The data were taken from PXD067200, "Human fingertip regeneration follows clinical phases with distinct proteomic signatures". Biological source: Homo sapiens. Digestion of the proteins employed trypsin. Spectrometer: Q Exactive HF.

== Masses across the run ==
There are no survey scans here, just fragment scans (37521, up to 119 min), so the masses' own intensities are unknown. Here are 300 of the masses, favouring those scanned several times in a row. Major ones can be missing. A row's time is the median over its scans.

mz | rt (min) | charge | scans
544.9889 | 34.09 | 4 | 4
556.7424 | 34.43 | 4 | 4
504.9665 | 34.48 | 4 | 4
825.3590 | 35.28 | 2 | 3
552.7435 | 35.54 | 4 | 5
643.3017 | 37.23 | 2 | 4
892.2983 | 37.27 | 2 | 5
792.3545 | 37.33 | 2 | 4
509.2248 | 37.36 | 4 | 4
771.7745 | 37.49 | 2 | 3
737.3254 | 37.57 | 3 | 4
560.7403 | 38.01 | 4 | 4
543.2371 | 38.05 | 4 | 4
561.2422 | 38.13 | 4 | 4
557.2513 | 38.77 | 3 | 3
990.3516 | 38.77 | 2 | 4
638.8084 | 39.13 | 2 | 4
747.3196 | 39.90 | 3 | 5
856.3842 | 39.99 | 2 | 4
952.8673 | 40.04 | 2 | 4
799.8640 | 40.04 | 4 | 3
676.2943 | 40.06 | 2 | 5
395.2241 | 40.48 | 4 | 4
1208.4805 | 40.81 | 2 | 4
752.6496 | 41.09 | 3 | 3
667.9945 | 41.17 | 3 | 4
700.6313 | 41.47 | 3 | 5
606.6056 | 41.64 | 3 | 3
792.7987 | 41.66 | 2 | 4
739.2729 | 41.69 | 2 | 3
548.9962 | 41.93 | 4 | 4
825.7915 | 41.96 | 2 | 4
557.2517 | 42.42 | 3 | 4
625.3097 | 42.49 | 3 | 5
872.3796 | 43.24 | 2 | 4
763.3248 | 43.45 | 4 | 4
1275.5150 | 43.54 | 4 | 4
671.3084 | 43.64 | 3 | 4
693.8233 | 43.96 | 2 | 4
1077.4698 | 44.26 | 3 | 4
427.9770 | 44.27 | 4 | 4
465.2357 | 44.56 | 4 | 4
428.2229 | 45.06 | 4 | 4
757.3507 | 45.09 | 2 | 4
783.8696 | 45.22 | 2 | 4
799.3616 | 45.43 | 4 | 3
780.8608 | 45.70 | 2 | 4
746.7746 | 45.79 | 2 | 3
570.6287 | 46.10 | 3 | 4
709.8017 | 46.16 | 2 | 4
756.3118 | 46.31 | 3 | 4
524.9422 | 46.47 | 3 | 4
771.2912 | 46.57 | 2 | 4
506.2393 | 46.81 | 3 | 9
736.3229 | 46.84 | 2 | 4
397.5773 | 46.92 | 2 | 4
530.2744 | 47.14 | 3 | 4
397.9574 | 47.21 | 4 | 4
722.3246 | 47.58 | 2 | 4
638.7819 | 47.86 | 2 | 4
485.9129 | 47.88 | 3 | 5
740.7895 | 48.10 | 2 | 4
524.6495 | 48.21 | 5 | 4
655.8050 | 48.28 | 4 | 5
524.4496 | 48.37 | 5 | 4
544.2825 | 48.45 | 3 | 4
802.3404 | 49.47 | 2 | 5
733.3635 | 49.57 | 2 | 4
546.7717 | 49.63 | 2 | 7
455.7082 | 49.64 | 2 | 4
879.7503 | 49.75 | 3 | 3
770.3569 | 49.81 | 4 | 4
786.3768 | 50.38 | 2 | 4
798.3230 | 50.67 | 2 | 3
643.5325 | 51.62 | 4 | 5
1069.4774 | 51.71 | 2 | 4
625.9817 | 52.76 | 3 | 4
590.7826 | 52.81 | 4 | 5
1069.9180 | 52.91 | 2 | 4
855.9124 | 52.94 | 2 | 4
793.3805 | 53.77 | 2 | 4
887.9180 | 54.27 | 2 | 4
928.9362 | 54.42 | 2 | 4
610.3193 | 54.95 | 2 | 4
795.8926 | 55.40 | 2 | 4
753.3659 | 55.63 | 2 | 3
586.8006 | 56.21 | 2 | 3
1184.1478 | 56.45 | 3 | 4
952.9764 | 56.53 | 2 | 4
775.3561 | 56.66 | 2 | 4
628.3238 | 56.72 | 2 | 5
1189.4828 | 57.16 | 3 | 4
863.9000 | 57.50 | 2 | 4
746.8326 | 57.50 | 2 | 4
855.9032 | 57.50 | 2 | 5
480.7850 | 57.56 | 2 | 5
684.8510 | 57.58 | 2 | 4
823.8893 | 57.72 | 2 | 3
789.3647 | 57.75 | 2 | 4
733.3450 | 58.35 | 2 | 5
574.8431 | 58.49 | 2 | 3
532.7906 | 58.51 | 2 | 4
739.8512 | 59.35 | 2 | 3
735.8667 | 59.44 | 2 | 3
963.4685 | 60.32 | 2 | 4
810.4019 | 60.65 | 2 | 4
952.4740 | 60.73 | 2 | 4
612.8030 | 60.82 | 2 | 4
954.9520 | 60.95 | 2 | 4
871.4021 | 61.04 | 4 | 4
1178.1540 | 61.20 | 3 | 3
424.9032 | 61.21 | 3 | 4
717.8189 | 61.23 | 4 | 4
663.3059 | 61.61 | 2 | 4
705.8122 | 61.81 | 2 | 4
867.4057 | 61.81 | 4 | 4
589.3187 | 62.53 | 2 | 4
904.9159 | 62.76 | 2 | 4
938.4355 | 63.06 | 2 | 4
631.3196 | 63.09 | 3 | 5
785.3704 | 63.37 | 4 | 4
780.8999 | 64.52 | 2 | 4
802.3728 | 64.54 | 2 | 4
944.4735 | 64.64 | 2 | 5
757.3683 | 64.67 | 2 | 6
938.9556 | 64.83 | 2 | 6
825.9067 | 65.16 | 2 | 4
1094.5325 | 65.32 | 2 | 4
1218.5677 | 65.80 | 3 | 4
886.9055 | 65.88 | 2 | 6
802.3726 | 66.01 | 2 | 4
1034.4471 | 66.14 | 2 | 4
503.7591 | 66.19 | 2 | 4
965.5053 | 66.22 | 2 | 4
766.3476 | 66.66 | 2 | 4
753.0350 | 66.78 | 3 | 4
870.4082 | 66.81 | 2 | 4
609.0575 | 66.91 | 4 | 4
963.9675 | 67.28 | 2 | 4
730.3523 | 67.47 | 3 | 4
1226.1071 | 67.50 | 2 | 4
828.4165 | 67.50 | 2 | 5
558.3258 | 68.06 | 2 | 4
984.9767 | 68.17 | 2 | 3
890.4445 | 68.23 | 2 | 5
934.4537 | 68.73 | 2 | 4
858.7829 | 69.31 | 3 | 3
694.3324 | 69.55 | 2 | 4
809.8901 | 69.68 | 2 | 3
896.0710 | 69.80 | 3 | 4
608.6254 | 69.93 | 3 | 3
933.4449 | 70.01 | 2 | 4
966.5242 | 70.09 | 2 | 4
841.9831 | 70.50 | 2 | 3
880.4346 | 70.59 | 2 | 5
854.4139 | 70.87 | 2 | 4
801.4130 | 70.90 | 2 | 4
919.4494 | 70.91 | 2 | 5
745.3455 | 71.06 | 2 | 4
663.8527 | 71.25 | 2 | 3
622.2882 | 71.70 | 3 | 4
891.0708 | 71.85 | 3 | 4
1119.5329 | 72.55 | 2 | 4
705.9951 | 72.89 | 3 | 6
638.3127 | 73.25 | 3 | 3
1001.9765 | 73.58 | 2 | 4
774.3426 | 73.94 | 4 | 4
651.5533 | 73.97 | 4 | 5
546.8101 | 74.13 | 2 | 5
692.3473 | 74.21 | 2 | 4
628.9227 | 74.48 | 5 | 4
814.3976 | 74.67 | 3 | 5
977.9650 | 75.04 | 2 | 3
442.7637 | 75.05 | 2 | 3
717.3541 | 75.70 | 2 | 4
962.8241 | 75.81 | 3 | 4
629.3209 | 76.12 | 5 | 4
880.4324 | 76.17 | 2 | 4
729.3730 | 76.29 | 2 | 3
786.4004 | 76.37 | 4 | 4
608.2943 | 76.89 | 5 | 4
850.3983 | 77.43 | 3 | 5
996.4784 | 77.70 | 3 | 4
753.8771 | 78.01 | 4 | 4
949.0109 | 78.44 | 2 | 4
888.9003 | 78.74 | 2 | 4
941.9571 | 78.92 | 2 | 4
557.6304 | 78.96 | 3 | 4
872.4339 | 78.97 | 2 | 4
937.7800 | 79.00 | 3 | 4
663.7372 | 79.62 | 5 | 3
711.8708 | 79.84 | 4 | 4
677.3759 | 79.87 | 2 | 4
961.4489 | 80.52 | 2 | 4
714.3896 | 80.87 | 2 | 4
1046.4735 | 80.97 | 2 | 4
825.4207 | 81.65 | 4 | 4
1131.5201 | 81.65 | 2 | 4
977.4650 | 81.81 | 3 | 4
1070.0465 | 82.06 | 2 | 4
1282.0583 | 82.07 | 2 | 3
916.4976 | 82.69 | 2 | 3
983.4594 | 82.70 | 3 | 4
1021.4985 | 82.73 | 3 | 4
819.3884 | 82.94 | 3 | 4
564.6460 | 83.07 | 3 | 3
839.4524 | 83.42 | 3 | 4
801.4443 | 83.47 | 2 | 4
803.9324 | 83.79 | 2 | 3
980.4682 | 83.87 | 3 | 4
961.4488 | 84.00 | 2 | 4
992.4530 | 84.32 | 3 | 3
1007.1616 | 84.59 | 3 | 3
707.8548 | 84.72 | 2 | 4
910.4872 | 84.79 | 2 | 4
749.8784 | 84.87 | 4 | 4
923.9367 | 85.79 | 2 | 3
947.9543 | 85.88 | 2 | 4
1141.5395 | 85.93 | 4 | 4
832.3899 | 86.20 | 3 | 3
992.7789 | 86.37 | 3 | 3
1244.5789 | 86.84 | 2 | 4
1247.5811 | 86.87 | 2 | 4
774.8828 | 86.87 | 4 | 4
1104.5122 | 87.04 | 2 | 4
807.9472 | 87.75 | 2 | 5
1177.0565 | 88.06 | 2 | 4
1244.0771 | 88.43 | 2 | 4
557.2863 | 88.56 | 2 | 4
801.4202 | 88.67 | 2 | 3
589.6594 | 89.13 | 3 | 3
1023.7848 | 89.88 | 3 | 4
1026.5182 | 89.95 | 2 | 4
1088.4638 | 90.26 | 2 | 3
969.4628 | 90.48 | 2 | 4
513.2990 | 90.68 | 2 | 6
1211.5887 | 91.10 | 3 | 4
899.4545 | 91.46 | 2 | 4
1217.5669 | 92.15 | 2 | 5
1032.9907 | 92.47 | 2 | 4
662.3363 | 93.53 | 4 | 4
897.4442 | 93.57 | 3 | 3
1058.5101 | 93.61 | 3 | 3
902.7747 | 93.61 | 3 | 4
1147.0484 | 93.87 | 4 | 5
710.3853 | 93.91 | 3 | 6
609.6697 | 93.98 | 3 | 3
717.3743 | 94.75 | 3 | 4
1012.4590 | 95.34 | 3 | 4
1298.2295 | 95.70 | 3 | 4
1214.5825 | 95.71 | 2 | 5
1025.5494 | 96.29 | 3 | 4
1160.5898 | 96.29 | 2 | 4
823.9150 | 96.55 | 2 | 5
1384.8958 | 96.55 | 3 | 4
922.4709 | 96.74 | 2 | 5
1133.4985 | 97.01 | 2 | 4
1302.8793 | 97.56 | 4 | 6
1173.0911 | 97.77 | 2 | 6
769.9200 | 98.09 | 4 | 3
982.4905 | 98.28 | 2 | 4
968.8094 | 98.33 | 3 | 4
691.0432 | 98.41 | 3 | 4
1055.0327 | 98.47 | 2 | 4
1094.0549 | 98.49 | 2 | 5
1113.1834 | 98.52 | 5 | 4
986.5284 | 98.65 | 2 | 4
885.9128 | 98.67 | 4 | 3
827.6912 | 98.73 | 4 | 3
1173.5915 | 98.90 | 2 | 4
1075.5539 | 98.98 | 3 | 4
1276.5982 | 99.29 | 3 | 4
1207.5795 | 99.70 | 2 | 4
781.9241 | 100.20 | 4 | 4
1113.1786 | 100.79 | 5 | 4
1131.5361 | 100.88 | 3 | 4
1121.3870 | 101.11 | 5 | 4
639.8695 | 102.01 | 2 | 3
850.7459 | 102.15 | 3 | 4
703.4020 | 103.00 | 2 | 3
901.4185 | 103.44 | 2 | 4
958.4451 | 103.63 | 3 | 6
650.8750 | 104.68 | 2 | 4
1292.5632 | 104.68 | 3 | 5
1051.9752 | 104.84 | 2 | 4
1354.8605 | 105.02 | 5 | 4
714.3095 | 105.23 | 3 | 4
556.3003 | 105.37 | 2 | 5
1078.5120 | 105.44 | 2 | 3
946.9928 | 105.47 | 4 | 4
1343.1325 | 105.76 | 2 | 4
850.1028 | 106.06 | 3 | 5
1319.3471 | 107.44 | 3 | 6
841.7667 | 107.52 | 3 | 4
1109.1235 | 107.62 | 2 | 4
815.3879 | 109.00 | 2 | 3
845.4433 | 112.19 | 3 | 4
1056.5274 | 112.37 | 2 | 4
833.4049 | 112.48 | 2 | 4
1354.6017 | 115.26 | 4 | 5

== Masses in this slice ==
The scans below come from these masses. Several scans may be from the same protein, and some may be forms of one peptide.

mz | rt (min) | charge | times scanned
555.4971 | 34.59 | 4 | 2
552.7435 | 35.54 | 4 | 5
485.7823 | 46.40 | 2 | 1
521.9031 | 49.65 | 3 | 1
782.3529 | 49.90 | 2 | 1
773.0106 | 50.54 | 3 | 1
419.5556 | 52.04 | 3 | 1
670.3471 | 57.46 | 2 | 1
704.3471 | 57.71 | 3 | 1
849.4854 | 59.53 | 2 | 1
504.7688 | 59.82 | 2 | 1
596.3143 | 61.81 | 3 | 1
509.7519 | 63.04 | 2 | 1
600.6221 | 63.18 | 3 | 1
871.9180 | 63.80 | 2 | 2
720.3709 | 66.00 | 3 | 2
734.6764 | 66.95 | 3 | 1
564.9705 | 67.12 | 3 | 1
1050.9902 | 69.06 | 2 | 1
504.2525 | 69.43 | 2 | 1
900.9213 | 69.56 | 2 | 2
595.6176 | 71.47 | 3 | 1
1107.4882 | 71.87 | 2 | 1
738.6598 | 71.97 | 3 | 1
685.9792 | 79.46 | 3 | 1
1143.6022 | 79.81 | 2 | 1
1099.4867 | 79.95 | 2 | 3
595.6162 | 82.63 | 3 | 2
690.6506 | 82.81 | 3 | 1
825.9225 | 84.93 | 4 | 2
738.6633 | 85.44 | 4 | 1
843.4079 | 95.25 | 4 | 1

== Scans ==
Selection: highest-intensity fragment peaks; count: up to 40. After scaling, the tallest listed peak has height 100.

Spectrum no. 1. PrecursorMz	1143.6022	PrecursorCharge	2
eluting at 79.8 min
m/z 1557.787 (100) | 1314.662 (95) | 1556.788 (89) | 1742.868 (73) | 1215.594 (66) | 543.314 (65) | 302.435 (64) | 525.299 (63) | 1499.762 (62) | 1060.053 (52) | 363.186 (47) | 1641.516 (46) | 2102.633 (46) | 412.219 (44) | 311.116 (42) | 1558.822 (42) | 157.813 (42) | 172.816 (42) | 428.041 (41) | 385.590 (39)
ID: unidentified

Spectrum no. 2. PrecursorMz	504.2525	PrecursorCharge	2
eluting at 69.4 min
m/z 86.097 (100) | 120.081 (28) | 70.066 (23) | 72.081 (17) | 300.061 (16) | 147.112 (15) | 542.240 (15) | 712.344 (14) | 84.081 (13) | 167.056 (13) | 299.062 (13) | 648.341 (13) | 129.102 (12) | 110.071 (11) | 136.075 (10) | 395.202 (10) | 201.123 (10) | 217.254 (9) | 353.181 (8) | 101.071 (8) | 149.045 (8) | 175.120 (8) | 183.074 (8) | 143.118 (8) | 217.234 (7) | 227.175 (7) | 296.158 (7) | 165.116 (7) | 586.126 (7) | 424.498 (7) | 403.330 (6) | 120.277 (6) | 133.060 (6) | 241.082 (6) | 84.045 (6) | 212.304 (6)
ID: (pyro)-QAIGLM(ox)GYR
Est. probability: 99%
Assigned peaks:
* 84.05 = a1
* 86.10 = immonium L/I
* 101.07 = immonium Q
* 136.08 = immonium Y
* 175.12 = y1
* 183.07 = b2
* 296.16 = b3
* 353.18 = b4
* 395.20 = y3
* 542.24 = y4
* 648.34 = y6-CH4SO
* 712.34 = y6

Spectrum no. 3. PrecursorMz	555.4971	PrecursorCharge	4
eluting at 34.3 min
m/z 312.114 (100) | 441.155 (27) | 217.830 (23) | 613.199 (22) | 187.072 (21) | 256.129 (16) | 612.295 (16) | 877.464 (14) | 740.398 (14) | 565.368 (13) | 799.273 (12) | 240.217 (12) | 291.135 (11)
ID: (carb)-MHEGDEGPGHHHKPGLGEGTP
Est. probability: 40%
Assigned peaks:
* 187.07 = internal EG
* 256.13 = y3-H2O
* 312.11 = b2
* 441.16 = b3
* 612.30 = y7-H2O
* 613.20 = b5
* 799.27 = b7

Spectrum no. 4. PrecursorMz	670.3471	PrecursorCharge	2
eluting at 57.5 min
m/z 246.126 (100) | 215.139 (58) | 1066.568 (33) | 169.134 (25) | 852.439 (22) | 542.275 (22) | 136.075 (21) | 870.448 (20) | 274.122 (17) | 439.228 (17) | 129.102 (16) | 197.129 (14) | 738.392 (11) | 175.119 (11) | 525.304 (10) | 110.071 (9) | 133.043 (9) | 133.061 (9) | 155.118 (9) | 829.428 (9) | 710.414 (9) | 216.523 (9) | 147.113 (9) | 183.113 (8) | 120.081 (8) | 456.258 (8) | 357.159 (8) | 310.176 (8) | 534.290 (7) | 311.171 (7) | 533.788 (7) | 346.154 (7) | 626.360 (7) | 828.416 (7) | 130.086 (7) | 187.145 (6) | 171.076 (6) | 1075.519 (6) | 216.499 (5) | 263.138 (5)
ID: C(cam)LPVC(cam)GKPVNPV
Est. probability: 90%
Assigned peaks:
* 133.04 = a1
* 197.13 = y2-H2O
* 215.14 = y2
* 246.13 = a2
* 274.12 = b2
* 311.17 = y3-H2O
* 346.15 = internal C(cam)GK
* 357.16 = internal PVC(cam)
* 525.30 = y5
* 533.79 = y10++
* 534.29 = y10++ isotope
* 542.28 = internal PVC(cam)GK
* 710.41 = y7
* 870.45 = y8
* 1066.57 = y10

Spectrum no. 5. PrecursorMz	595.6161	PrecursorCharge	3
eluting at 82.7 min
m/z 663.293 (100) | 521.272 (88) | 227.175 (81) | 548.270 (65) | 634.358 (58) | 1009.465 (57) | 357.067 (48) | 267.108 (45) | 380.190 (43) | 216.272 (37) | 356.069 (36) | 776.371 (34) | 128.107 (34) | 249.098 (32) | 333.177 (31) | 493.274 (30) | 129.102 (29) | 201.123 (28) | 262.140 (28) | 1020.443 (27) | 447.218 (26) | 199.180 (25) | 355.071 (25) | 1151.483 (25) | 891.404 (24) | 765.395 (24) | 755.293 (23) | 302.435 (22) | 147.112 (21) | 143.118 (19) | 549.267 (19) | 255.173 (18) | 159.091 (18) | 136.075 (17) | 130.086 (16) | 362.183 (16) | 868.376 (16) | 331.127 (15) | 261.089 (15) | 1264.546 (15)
ID: (ac)-VIEHIMEDLDTNADK
Est. probability: 85%
Assigned peaks:
* 129.10 = y1-H2O
* 130.09 = y1-NH3
* 147.11 = y1
* 227.18 = a2
* 249.10 = internal EH-H2O
* 255.17 = b2
* 261.09 = internal ME
* 262.14 = y2
* 267.11 = internal EH
* 331.13 = internal DTN
* 333.18 = y3
* 362.18 = internal IEH-H2O
* 380.19 = internal IEH
* 447.22 = y4
* 493.27 = a4
* 521.27 = b4
* 548.27 = y5
* 634.36 = b5
* 663.29 = y6
* 765.40 = b6
* 776.37 = y7
* 891.40 = y8
* 1009.47 = b8
* 1020.44 = y9
* 1151.48 = y10

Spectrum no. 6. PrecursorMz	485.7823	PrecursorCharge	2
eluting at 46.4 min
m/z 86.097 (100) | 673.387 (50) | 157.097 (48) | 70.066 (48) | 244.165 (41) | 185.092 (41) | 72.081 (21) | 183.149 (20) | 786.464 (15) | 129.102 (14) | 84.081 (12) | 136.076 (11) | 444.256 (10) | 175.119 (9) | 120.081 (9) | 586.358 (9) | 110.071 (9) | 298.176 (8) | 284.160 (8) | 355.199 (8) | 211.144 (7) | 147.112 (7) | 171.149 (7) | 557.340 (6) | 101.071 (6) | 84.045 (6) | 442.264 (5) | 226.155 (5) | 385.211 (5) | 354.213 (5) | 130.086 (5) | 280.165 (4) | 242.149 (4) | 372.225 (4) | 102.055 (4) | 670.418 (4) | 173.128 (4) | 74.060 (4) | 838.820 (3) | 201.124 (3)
ID: SPISTIQPK
Est. probability: 99%
Assigned peaks:
* 70.07 = immonium P
* 74.06 = immonium T
* 84.05 = immonium Q-NH3
* 84.08 = immonium K-NH3
* 86.10 = immonium L/I
* 101.07 = immonium Q
* 129.10 = y1-H2O
* 130.09 = y1-NH3
* 147.11 = y1
* 157.10 = a2
* 173.13 = internal IS-CO
* 183.15 = internal PI-CO
* 185.09 = b2
* 201.12 = internal IS
* 211.14 = internal PI
* 226.16 = y2-H2O
* 242.15 = internal IQ
* 244.17 = y2
* 280.17 = b3-H2O
* 298.18 = b3
* 354.21 = y3-H2O
* 355.20 = y3-NH3
* 372.23 = y3
* 385.21 = b4
* 442.26 = y8++
* 586.36 = y5
* 673.39 = y6
* 786.46 = y7

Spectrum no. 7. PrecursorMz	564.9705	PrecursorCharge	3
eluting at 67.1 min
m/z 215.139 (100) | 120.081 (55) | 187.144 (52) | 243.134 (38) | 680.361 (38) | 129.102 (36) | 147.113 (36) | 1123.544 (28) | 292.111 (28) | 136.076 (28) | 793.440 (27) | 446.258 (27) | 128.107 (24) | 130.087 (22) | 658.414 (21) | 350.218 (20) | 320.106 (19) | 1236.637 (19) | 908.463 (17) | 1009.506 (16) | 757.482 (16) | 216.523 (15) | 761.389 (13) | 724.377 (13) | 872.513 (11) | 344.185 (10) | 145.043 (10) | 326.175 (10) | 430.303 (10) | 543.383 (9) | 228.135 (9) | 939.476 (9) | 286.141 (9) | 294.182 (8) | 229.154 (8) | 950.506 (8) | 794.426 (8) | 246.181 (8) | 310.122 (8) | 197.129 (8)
ID: IETIINTFHQYSVK
Est. probability: 99%
Assigned peaks:
* 120.08 = immonium F
* 129.10 = y1-H2O
* 130.09 = y1-NH3
* 136.08 = immonium Y
* 147.11 = y1
* 215.14 = a2
* 228.14 = internal IN
* 229.15 = y2-NH3
* 243.13 = b2
* 246.18 = y2
* 326.18 = b3-H2O
* 344.19 = b3
* 724.38 = b12++
* 761.39 = y6
* 908.46 = y7
* 1009.51 = y8
* 1123.54 = y9
* 1236.64 = y10

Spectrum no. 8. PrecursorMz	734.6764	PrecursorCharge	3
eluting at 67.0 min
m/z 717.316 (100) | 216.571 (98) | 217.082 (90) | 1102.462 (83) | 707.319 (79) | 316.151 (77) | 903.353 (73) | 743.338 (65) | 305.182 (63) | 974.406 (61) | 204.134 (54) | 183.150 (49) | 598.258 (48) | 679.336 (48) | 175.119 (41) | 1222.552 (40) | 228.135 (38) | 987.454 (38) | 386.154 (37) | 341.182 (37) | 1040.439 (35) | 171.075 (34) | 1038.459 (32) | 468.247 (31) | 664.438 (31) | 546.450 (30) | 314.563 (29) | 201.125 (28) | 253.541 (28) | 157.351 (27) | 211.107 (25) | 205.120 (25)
ID: TDVATGSLGQGLGAAC(cam)GM(ox)AYTGK
Est. probability: 90%
Assigned peaks:
* 204.13 = y2
* 217.08 = b2
* 228.14 = internal GLG
* 305.18 = y3
* 316.15 = b3
* 468.25 = y4
* 679.34 = y7-CH4SO
* 743.34 = y7
* 974.41 = y9
* 1038.46 = y11-CH4SO
* 1102.46 = y11

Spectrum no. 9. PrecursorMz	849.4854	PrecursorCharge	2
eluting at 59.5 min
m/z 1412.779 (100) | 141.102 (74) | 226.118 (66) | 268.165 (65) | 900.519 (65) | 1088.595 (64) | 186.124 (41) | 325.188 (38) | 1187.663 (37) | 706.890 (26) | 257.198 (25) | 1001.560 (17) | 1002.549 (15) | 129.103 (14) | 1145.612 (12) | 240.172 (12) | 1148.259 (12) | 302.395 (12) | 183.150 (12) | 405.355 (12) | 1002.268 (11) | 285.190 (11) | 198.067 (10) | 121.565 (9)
ID: APGVARGPTPYWRLR picked at isotope +1
Est. probability: 50%
Assigned peaks:
* 141.10 = a2
* 226.12 = b3
* 325.19 = b4
* 1088.60 = y8
* 1145.61 = y9

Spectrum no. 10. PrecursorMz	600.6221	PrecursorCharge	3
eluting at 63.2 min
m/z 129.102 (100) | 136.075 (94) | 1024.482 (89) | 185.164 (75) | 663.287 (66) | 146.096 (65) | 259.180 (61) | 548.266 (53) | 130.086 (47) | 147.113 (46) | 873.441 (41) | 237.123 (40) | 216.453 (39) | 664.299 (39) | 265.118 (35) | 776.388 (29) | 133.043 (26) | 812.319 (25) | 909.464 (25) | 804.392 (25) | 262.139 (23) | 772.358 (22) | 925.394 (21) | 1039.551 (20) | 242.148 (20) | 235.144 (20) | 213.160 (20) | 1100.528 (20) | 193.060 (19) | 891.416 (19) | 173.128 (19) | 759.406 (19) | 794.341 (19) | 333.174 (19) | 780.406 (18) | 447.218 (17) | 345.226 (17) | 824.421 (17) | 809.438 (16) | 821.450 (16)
ID: VIEH(cam)IMEDLDTNADK
Est. probability: 40%
Alternatives: VIEHIM(cam)EDLDTNADK, 25%; VIE(cam)HIMEDLDTNADK, 5%
Localization is not certain.
Assigned peaks, taking the likeliest candidate:
* 129.10 = y1-H2O
* 130.09 = y1-NH3
* 147.11 = y1
* 185.16 = a2
* 213.16 = b2
* 262.14 = y2
* 333.17 = y3
* 447.22 = y4
* 548.27 = y5
* 663.29 = y6
* 776.39 = y7
* 780.41 = b6
* 794.34 = y13++
* 891.42 = y8
* 909.46 = b7
* 1024.48 = b8

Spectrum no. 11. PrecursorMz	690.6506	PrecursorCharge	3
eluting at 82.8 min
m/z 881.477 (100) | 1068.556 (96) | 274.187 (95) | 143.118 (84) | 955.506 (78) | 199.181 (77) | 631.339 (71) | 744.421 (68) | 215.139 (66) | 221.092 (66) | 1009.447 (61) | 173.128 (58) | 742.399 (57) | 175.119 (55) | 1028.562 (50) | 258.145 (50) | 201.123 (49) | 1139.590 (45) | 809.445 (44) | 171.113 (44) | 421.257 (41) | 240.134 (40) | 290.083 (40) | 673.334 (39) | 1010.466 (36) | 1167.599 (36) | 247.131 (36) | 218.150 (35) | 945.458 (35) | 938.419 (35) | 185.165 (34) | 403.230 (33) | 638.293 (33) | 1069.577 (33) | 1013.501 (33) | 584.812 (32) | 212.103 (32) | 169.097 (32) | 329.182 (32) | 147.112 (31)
ID: none found

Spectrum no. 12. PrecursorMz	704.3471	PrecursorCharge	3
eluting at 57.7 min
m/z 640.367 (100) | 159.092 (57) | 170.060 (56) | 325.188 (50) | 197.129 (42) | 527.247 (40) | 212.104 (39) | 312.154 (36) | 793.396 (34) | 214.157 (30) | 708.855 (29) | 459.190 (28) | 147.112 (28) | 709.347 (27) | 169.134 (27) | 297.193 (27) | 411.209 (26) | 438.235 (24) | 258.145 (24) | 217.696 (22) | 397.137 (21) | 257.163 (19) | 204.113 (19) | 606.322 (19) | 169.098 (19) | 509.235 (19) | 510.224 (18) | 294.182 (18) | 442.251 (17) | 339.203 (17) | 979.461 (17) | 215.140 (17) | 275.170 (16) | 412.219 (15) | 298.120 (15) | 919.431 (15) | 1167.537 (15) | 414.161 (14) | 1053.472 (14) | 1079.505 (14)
ID: (+26)-LGQSDPAPLQHQM(ox)DIYQK
Est. probability: 40%
Assigned peaks:
* 147.11 = y1
* 169.13 = a2
* 197.13 = b2
* 257.16 = y2-H2O
* 258.15 = y2-NH3
* 275.17 = y2
* 297.19 = a3
* 325.19 = b3
* 339.20 = internal PLQ
* 412.22 = b4
* 438.24 = y3
* 509.24 = b5-H2O
* 510.22 = b5-NH3
* 527.25 = b5
* 708.86 = y11++

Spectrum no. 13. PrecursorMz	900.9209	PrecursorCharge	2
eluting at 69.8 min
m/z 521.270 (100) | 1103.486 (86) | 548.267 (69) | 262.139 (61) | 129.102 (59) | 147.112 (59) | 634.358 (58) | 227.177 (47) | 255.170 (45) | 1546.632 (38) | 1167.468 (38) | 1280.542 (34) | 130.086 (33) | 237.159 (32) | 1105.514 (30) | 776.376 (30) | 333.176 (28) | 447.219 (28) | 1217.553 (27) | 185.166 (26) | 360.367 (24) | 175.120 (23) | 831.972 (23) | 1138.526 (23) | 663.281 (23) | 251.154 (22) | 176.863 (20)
Relative to scan 5, the neutral mass is about 16.00 Da heavier. Shared peaks include scan 5's b5, y1, y2, y3, y4, y5, y6 and y7. Moved by the same mass: that scan's y10 to 1167.47.
ID: (ac)-VIEHIM(ox)EDLDTNADK
Est. probability: 85%
Assigned peaks:
* 129.10 = y1-H2O
* 130.09 = y1-NH3
* 147.11 = y1
* 227.18 = a2
* 237.16 = b2-H2O
* 255.17 = b2
* 262.14 = y2
* 333.18 = y3
* 447.22 = y4
* 521.27 = b4
* 548.27 = y5
* 634.36 = b5
* 663.28 = y6
* 776.38 = y7
* 1103.49 = y10-CH4SO
* 1138.53 = b9
* 1167.47 = y10
* 1280.54 = y11

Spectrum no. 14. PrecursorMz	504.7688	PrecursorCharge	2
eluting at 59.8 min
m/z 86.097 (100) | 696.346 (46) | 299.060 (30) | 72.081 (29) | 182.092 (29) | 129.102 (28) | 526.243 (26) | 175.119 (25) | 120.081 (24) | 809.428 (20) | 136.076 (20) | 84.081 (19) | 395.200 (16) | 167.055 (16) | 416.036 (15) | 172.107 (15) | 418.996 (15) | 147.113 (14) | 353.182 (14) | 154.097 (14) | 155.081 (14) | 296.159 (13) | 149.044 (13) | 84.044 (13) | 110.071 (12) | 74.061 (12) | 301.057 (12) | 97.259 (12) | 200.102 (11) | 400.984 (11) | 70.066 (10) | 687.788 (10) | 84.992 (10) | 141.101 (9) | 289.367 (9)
ID: QAIGLMGYR
Est. probability: 99%
Assigned peaks:
* 84.04 = immonium Q-NH3
* 86.10 = immonium L/I
* 136.08 = immonium Y
* 172.11 = a2
* 175.12 = y1
* 182.09 = b2-H2O
* 200.10 = b2
* 296.16 = b3-NH3
* 353.18 = b4-NH3
* 395.20 = y3
* 526.24 = y4
* 696.35 = y6
* 809.43 = y7

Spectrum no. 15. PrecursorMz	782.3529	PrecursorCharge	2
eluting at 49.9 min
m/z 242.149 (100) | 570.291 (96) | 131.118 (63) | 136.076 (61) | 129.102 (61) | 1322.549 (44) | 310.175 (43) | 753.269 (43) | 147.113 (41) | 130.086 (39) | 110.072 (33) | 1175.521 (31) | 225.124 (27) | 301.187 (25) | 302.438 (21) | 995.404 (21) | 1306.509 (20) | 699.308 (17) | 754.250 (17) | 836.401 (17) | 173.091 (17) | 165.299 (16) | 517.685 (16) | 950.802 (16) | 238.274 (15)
ID: IQYYC(cam)HEPYYK
Est. probability: 99%
Assigned peaks:
* 110.07 = immonium H
* 129.10 = y1-H2O
* 130.09 = y1-NH3
* 136.08 = immonium Y
* 147.11 = y1
* 225.12 = b2-NH3
* 242.15 = b2
* 310.18 = y2
* 570.29 = y4
* 1322.55 = y9

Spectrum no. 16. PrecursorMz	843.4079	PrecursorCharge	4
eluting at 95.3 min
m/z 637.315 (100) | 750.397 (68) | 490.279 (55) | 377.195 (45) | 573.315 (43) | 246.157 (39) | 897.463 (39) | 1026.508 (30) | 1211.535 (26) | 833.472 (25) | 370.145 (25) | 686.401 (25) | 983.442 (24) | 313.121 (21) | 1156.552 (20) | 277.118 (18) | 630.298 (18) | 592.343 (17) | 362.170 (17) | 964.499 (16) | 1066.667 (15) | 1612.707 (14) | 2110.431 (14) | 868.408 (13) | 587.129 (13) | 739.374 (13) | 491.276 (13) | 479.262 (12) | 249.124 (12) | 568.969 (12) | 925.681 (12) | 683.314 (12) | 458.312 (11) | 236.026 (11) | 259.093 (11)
ID: VIEHIM(ox)EDLDTNADKQLSFEEFIM(ox)LMAR
Est. probability: 90%
Assigned peaks:
* 246.16 = y2
* 249.12 = internal FE-CO
* 259.09 = internal EE
* 277.12 = internal FE
* 377.20 = y3
* 479.26 = b4
* 490.28 = y4
* 573.32 = y5-CH4SO
* 592.34 = b5
* 637.32 = y5
* 686.40 = y6-CH4SO
* 739.37 = b6
* 750.40 = y6
* 833.47 = y7-CH4SO
* 897.46 = y7
* 983.44 = b8
* 1026.51 = y8
* 1612.71 = b14

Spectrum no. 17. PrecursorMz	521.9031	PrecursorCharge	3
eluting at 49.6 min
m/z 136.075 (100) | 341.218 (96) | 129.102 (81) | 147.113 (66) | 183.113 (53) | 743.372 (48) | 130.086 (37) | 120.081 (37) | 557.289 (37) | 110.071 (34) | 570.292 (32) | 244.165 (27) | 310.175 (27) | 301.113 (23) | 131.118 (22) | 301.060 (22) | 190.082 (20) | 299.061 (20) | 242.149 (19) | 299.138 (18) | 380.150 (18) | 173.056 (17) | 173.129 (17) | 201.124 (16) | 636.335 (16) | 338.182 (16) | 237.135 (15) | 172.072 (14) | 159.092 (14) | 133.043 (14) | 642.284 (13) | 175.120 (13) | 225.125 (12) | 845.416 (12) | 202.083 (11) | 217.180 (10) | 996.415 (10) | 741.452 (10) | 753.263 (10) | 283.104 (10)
Same neutral mass as scan 15, in a different charge state and at about the same time. Shared peaks include that scan's b2, y1, y2 and y4.
ID: IQYYC(cam)HEPYYK
Est. probability: 99%
Assigned peaks:
* 110.07 = immonium H
* 129.10 = y1-H2O
* 130.09 = y1-NH3
* 133.04 = immonium C(cam)
* 136.08 = immonium Y
* 147.11 = y1
* 225.13 = b2-NH3
* 242.15 = b2
* 310.18 = y2
* 570.29 = y4
* 996.42 = y7

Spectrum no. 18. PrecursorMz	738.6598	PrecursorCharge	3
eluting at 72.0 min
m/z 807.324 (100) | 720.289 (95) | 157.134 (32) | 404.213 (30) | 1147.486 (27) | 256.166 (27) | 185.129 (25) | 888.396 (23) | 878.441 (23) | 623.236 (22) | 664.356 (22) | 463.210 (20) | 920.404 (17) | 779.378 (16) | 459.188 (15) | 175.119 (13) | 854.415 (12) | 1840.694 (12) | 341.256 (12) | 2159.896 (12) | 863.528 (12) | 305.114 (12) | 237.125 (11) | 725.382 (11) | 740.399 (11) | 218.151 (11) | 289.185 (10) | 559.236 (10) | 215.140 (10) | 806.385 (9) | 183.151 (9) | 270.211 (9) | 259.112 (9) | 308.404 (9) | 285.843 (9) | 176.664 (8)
ID: AIAIASDM(ox)QDDFISPC(cam)GAC(cam)R
Est. probability: 90%
Assigned peaks:
* 157.13 = a2
* 175.12 = y1
* 185.13 = b2
* 256.17 = b3
* 463.21 = y4
* 623.24 = y5
* 720.29 = y6
* 725.38 = b8-CH4SO
* 807.32 = y7
* 920.40 = y8
* 1147.49 = b11

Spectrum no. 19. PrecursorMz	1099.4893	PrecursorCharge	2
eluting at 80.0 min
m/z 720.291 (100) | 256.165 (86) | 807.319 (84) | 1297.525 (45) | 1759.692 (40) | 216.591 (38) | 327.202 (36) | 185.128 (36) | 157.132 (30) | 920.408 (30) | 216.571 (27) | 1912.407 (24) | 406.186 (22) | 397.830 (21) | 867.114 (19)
Against scan 18, the neutral mass is about 15.99 Da lighter. Shared peaks include that scan's b2, b3, y6, y7 and y8.
ID: AIAIASDMQDDFISPC(cam)GAC(cam)R
Est. probability: 90%
Assigned peaks:
* 157.13 = a2
* 185.13 = b2
* 256.17 = b3
* 406.19 = y3
* 720.29 = y6
* 807.32 = y7
* 920.41 = y8
* 1297.53 = y11

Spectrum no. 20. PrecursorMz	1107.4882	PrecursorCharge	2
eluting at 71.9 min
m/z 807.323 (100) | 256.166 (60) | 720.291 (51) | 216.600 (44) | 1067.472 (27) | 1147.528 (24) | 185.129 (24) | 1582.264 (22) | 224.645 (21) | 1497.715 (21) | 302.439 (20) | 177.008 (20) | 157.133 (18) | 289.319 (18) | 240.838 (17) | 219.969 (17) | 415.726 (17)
The same neutral mass as scan 18, in a different charge state and at about the same time. Shared peaks include that scan's b2, b3, y6 and y7.
ID: AIAIASDM(ox)QDDFISPC(cam)GAC(cam)R
Est. probability: 90%
Assigned peaks:
* 157.13 = a2
* 185.13 = b2
* 256.17 = b3
* 720.29 = y6
* 807.32 = y7
* 1067.47 = y9

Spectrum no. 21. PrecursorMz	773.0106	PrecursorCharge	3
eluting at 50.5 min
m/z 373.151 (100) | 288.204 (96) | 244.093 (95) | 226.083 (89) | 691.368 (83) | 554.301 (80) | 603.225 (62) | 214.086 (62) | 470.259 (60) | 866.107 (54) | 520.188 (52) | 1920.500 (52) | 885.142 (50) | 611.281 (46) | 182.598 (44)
ID: ENFM(ox)TVDQDGSGTVEHHELR
Est. probability: 60%
Assigned peaks:
* 226.08 = b2-H2O
* 244.09 = b2
* 288.20 = y2
* 373.15 = b3-H2O
* 520.19 = b4-H2O
* 554.30 = y4
* 691.37 = y5

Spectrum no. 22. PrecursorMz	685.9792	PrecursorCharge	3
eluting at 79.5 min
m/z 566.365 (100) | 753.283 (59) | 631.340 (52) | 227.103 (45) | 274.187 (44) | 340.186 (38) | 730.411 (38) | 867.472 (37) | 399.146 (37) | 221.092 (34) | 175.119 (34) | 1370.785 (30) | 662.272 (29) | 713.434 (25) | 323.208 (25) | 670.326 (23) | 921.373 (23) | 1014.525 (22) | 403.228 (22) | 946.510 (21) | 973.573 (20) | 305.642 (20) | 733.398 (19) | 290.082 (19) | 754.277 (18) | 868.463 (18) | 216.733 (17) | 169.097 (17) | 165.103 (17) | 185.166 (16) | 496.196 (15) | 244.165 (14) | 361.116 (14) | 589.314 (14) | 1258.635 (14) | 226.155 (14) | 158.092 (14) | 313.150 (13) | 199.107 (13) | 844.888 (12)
ID: YGFC(cam)EAADQFHVLDEVR
Est. probability: 99%
Assigned peaks:
* 158.09 = y1-NH3
* 175.12 = y1
* 221.09 = b2
* 274.19 = y2
* 361.12 = internal C(cam)EA
* 403.23 = y3
* 631.34 = y5
* 730.41 = y6
* 844.89 = y14++
* 867.47 = y7

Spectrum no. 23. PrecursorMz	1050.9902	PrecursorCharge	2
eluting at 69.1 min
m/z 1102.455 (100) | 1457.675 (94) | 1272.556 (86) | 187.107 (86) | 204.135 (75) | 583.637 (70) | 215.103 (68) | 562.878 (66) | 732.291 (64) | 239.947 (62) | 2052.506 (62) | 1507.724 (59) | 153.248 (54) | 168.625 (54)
Relative to scan 8, this peptide measures about 101.04 Da lighter. Recurring here: scan 8's y2 and y11. Shifted by that mass: that scan's b3 to 215.10 (b2 here).
ID: DVATGSLGQGLGAAC(cam)GM(ox)AYTGK
Est. probability: 60%
Assigned peaks:
* 187.11 = a2
* 204.14 = y2
* 215.10 = b2
* 1102.46 = y11
* 1272.56 = y13
* 1457.68 = y15

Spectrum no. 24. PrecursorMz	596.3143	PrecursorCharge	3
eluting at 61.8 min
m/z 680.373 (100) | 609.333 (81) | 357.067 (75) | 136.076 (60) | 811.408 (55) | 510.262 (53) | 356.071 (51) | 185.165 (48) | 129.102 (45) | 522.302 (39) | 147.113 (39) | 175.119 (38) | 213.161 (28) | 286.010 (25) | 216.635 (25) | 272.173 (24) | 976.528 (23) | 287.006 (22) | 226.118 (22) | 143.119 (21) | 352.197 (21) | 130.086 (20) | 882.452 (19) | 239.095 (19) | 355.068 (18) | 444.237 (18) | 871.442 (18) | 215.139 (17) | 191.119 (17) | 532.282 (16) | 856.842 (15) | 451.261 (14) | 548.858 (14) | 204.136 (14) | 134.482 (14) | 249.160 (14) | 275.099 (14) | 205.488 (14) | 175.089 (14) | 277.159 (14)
ID: TLHVAPQGTAMAVSTFR
Est. probability: 99%
Assigned peaks:
* 175.12 = y1
* 215.14 = b2
* 226.12 = internal PQ
* 352.20 = b3
* 444.24 = b9-H2O++
* 451.26 = b4
* 510.26 = y4
* 522.30 = b5
* 609.33 = y5
* 680.37 = y6
* 811.41 = y7
* 882.45 = y8
* 976.53 = b10

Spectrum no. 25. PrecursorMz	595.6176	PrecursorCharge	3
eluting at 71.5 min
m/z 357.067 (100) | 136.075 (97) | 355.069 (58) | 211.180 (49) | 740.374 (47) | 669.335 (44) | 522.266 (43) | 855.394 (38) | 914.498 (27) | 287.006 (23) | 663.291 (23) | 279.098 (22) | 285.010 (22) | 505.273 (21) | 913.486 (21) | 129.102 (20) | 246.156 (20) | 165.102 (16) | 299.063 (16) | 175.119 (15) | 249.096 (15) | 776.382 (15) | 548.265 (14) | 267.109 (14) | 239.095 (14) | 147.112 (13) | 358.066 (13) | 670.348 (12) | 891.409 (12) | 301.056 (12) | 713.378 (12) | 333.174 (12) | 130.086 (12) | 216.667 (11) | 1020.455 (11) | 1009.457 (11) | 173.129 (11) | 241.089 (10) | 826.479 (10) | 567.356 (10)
Against scan 13, the neutral mass is about 16.00 Da lighter. Recurring here: scan 13's y1, y3, y5, y6 and y7. Moved by the same mass: that scan's b4 to 505.27.
ID: (+26)-VIEHIM(ox)EDLDTNADK
Est. probability: 80%
Assigned peaks:
* 129.10 = y1-H2O
* 130.09 = y1-NH3
* 147.11 = y1
* 211.18 = a2
* 333.17 = y3
* 505.27 = b4
* 548.27 = y5
* 663.29 = y6
* 776.38 = y7
* 891.41 = y8
* 1009.46 = b8
* 1020.46 = y9

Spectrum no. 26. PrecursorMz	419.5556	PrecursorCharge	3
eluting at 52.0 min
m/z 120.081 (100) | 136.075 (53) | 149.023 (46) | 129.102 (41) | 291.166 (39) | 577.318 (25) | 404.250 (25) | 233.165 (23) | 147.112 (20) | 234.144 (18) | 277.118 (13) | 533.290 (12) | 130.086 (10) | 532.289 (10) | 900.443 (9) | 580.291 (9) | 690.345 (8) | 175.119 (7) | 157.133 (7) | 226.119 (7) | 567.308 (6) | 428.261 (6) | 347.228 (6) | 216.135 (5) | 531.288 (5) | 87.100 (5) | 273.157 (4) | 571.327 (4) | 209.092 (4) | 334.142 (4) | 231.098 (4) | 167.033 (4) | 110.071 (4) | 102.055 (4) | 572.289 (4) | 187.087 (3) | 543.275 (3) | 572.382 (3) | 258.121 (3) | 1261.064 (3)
ID: LDKGEFYIGSK
Est. probability: 99%
Assigned peaks:
* 102.06 = immonium E
* 120.08 = immonium F
* 129.10 = y1-H2O
* 130.09 = y1-NH3
* 136.08 = immonium Y
* 147.11 = y1
* 216.14 = y2-H2O
* 234.14 = y2
* 273.16 = y3-H2O
* 277.12 = internal EF
* 291.17 = y3
* 334.14 = internal GEF
* 404.25 = y4
* 543.28 = b5
* 567.31 = y5
* 572.29 = y10++
* 690.35 = b6
* 900.44 = y8

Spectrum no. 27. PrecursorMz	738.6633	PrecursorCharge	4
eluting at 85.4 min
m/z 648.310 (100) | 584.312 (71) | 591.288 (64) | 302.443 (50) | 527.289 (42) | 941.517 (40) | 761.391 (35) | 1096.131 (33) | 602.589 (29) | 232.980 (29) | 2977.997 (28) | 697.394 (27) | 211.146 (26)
ID: AIDGLNLLPTLLQGRLMDRPIFYYR picked at isotope +3
Est. probability: 60%
Assigned peaks:
* 211.15 = internal LP
* 584.31 = b6
* 648.31 = y4
* 697.39 = b7
* 761.39 = y5

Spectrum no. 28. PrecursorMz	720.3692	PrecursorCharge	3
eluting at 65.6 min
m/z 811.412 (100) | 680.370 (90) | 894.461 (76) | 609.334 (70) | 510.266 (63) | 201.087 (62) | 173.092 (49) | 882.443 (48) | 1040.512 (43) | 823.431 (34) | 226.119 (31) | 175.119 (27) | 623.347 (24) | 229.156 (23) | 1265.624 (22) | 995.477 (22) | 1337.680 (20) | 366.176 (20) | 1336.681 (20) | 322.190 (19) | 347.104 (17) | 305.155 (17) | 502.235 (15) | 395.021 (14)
Against scan 24, this peptide measures about 372.16 Da heavier. Shared peaks include that scan's y1, y4, y5, y6, y7 and y8. Moved by the same mass: that scan's b4 to 823.43 (b8 here), b5 to 894.46 (b9 here).
ID: AEATTLHVAPQGTAMAVSTFR
Est. probability: 99%
Assigned peaks:
* 173.09 = a2
* 175.12 = y1
* 201.09 = b2
* 226.12 = internal PQ
* 305.16 = y2-NH3
* 322.19 = y2
* 510.27 = y4
* 609.33 = y5
* 680.37 = y6
* 811.41 = y7
* 823.43 = b8
* 882.44 = y8
* 894.46 = b9
* 1040.51 = y10
* 1265.62 = y12
* 1336.68 = y13
* 1337.68 = y13 isotope

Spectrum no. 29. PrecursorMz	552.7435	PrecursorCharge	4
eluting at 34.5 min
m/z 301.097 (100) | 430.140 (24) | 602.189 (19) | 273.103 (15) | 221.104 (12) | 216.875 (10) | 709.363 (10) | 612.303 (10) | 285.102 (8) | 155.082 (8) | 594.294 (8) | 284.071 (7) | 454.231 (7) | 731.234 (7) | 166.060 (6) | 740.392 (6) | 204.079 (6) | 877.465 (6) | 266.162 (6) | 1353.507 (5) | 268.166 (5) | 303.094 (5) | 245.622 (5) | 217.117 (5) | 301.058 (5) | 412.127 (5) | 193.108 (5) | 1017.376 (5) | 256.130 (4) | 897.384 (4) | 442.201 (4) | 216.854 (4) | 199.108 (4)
ID: M(diox)HEGDEGPGHHHKPGLGEGTP
Est. probability: 35%
Assigned peaks:
* 155.08 = internal GP
* 199.11 = y2-H2O
* 217.12 = y2
* 256.13 = y3-H2O
* 266.16 = internal HK
* 268.17 = internal PGL
* 273.10 = a2
* 301.10 = b2
* 412.13 = b3-H2O
* 430.14 = b3
* 454.23 = internal PGLGE
* 602.19 = b5
* 612.30 = y7-H2O
* 731.23 = b6
* 1353.51 = b12

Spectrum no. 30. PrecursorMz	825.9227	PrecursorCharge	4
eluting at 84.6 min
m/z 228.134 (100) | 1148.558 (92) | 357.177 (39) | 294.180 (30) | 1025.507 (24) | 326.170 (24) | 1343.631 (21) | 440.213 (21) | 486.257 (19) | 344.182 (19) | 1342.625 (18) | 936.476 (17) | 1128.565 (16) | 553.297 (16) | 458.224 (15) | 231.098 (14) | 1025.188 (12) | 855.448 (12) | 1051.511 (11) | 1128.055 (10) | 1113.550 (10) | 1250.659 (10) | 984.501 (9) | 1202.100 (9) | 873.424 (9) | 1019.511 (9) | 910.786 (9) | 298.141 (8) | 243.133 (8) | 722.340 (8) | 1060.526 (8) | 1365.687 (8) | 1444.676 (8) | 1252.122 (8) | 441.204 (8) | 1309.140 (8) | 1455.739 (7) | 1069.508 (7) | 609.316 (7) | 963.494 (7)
ID: NIETIINTFH(cam)QYSVKLGHPDTLNQGEFK
Est. probability: 35%
Alternatives: NIETIINTFHQYSVK(cam)LGHPDTLNQGEFK, 35%
Localization is not certain.
Assigned peaks, taking the likeliest candidate:
* 228.13 = b2
* 231.10 = internal ET
* 243.13 = internal IE
* 294.18 = y2
* 326.17 = internal IET-H2O
* 344.18 = internal IET
* 357.18 = b3
* 440.21 = b4-H2O
* 441.20 = b4-NH3
* 458.22 = b4
* 553.30 = b5-H2O
* 722.34 = y6
* 910.79 = y23+++
* 936.48 = y8
* 1025.19 = y26+++
* 1051.51 = y9
* 1128.06 = y19++
* 1128.57 = y19++ isotope
* 1148.56 = y10
* 1252.12 = y21++
* 1309.14 = y22++
* 1342.63 = y12
* 1343.63 = y12 isotope
* 1365.69 = y23++

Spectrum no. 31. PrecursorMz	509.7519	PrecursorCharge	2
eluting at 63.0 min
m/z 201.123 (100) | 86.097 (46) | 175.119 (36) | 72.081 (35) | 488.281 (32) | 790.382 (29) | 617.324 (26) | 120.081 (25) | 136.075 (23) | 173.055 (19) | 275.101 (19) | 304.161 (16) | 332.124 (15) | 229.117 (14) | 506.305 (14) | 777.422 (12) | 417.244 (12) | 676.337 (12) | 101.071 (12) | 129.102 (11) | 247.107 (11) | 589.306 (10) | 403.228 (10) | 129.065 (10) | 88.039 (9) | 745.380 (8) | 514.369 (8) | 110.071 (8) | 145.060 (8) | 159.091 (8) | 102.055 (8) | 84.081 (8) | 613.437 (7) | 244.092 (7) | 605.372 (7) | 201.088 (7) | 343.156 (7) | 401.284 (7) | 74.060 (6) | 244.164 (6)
ID: DINSWVER
Est. probability: 99%
Assigned peaks:
* 72.08 = immonium V
* 86.10 = immonium L/I
* 88.04 = a1
* 102.06 = immonium E
* 159.09 = immonium W
* 175.12 = y1
* 201.12 = a2
* 229.12 = b2
* 304.16 = y2
* 343.16 = b3
* 403.23 = y3
* 589.31 = y4
* 676.34 = y5
* 790.38 = y6

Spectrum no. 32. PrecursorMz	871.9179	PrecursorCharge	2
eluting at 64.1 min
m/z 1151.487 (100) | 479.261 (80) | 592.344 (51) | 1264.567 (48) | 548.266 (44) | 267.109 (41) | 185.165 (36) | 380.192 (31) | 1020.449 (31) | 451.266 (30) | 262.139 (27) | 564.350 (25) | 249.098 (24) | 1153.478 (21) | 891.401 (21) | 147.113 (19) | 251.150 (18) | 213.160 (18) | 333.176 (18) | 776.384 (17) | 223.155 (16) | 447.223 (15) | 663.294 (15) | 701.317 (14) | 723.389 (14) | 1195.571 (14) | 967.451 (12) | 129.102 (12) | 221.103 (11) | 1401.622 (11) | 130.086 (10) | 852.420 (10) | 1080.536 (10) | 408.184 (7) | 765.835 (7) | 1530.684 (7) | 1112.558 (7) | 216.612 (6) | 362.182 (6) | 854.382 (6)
Compared with scan 5, the neutral mass is about 42.01 Da lighter. Shared peaks include that scan's y3, y4, y5, y6, y7, y8, y9 and y10. Moved by the same mass: scan 5's b2 to 213.16, b4 to 479.26, b5 to 592.34, b6 to 723.39, b8 to 967.45.
ID: VIEHIMEDLDTNADK
Est. probability: 99%
Assigned peaks:
* 129.10 = y1-H2O
* 130.09 = y1-NH3
* 147.11 = y1
* 185.17 = a2
* 213.16 = b2
* 223.16 = internal HI-CO
* 249.10 = internal EH-H2O
* 251.15 = internal HI
* 262.14 = y2
* 267.11 = internal EH
* 333.18 = y3
* 362.18 = internal IEH-H2O
* 380.19 = internal IEH
* 447.22 = y4
* 451.27 = a4
* 479.26 = b4
* 548.27 = y5
* 564.35 = a5
* 592.34 = b5
* 663.29 = y6
* 701.32 = y12++
* 723.39 = b6
* 765.84 = y13++
* 776.38 = y7
* 852.42 = b7
* 891.40 = y8
* 967.45 = b8
* 1020.45 = y9
* 1080.54 = b9
* 1151.49 = y10
* 1195.57 = b10
* 1264.57 = y11
* 1401.62 = y12
* 1530.68 = y13

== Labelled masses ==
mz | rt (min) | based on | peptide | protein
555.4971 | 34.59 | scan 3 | (carb)-MHEGDEGPGHHHKPGLGEGTP (only a guess) | S100A9, if the peptide is right
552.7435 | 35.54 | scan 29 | M(diox)HEGDEGPGHHHKPGLGEGTP (only a guess) | S100A9, if the peptide is right
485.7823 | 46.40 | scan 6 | SPISTIQPK | C8G
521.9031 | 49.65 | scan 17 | IQYYC(cam)HEPYYK | C1R
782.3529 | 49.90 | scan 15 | IQYYC(cam)HEPYYK | C1R
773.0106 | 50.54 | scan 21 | ENFM(ox)TVDQDGSGTVEHHELR (uncertain) | GCA, if the peptide is right
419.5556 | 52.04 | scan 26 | LDKGEFYIGSK | CP
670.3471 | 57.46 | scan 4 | C(cam)LPVC(cam)GKPVNPV | C1R
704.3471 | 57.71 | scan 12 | (+26)-LGQSDPAPLQHQM(ox)DIYQK (only a guess) | TKT, if the peptide is right
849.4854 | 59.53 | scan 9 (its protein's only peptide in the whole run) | APGVARGPTPYWRLR picked at isotope +1 (uncertain) | PTTG1IP, if the peptide is right (rests on one peptide)
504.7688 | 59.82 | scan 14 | QAIGLMGYR | GCA
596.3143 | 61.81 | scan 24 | TLHVAPQGTAMAVSTFR | C8G
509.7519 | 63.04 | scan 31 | DINSWVER | SERPINB10
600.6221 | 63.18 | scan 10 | VIEH(cam)IMEDLDTNADK (only a guess) | S100A9, if the peptide is right
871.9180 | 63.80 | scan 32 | VIEHIMEDLDTNADK | S100A9
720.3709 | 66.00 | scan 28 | AEATTLHVAPQGTAMAVSTFR | C8G
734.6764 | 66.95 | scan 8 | TDVATGSLGQGLGAAC(cam)GM(ox)AYTGK | TKT
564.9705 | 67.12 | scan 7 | IETIINTFHQYSVK | S100A9
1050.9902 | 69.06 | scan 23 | DVATGSLGQGLGAAC(cam)GM(ox)AYTGK (uncertain) | TKT, if the peptide is right
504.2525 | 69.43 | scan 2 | (pyro)-QAIGLM(ox)GYR | GCA
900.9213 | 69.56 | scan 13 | (ac)-VIEHIM(ox)EDLDTNADK | S100A9
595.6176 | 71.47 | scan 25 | (+26)-VIEHIM(ox)EDLDTNADK (uncertain) | S100A9, if the peptide is right
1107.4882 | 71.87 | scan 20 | AIAIASDM(ox)QDDFISPC(cam)GAC(cam)R | CDA
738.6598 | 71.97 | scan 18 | AIAIASDM(ox)QDDFISPC(cam)GAC(cam)R | CDA
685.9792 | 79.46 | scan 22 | YGFC(cam)EAADQFHVLDEVR | C8G
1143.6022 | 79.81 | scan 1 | unknown | -
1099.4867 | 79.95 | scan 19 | AIAIASDMQDDFISPC(cam)GAC(cam)R | CDA
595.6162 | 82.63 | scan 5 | (ac)-VIEHIMEDLDTNADK | S100A9
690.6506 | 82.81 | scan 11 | unknown | -
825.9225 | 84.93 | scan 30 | NIETIINTFH(cam)QYSVKLGHPDTLNQGEFK (only a guess) | S100A9, if the peptide is right
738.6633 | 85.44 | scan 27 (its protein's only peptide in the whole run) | AIDGLNLLPTLLQGRLMDRPIFYYR picked at isotope +3 (uncertain) | GALNS, if the peptide is right (rests on one peptide)
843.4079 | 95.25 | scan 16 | VIEHIM(ox)EDLDTNADKQLSFEEFIM(ox)LMAR | S100A9

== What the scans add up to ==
- Scans 4, 15 and 17: 2 peptides of Complement C1r subcomponent (C1R, P00736). These scans cover residues 402-412 and 447-458 of its 705 residues.
- Scans 5, 7, 13, 16 and 32: 3 peptides of Protein S100-A9 (S100A9, P06702). These scans cover residues 12-25 and 58-85 of its 114 residues. Scans 3, 10, 25, 29 and 30 may belong here too.
- Scans 6, 22, 24 and 28: 4 peptides of Complement component C8 gamma chain (C8G, P07360). These scans cover residues 31-39, 70-90 and 185-201 of its 202 residues.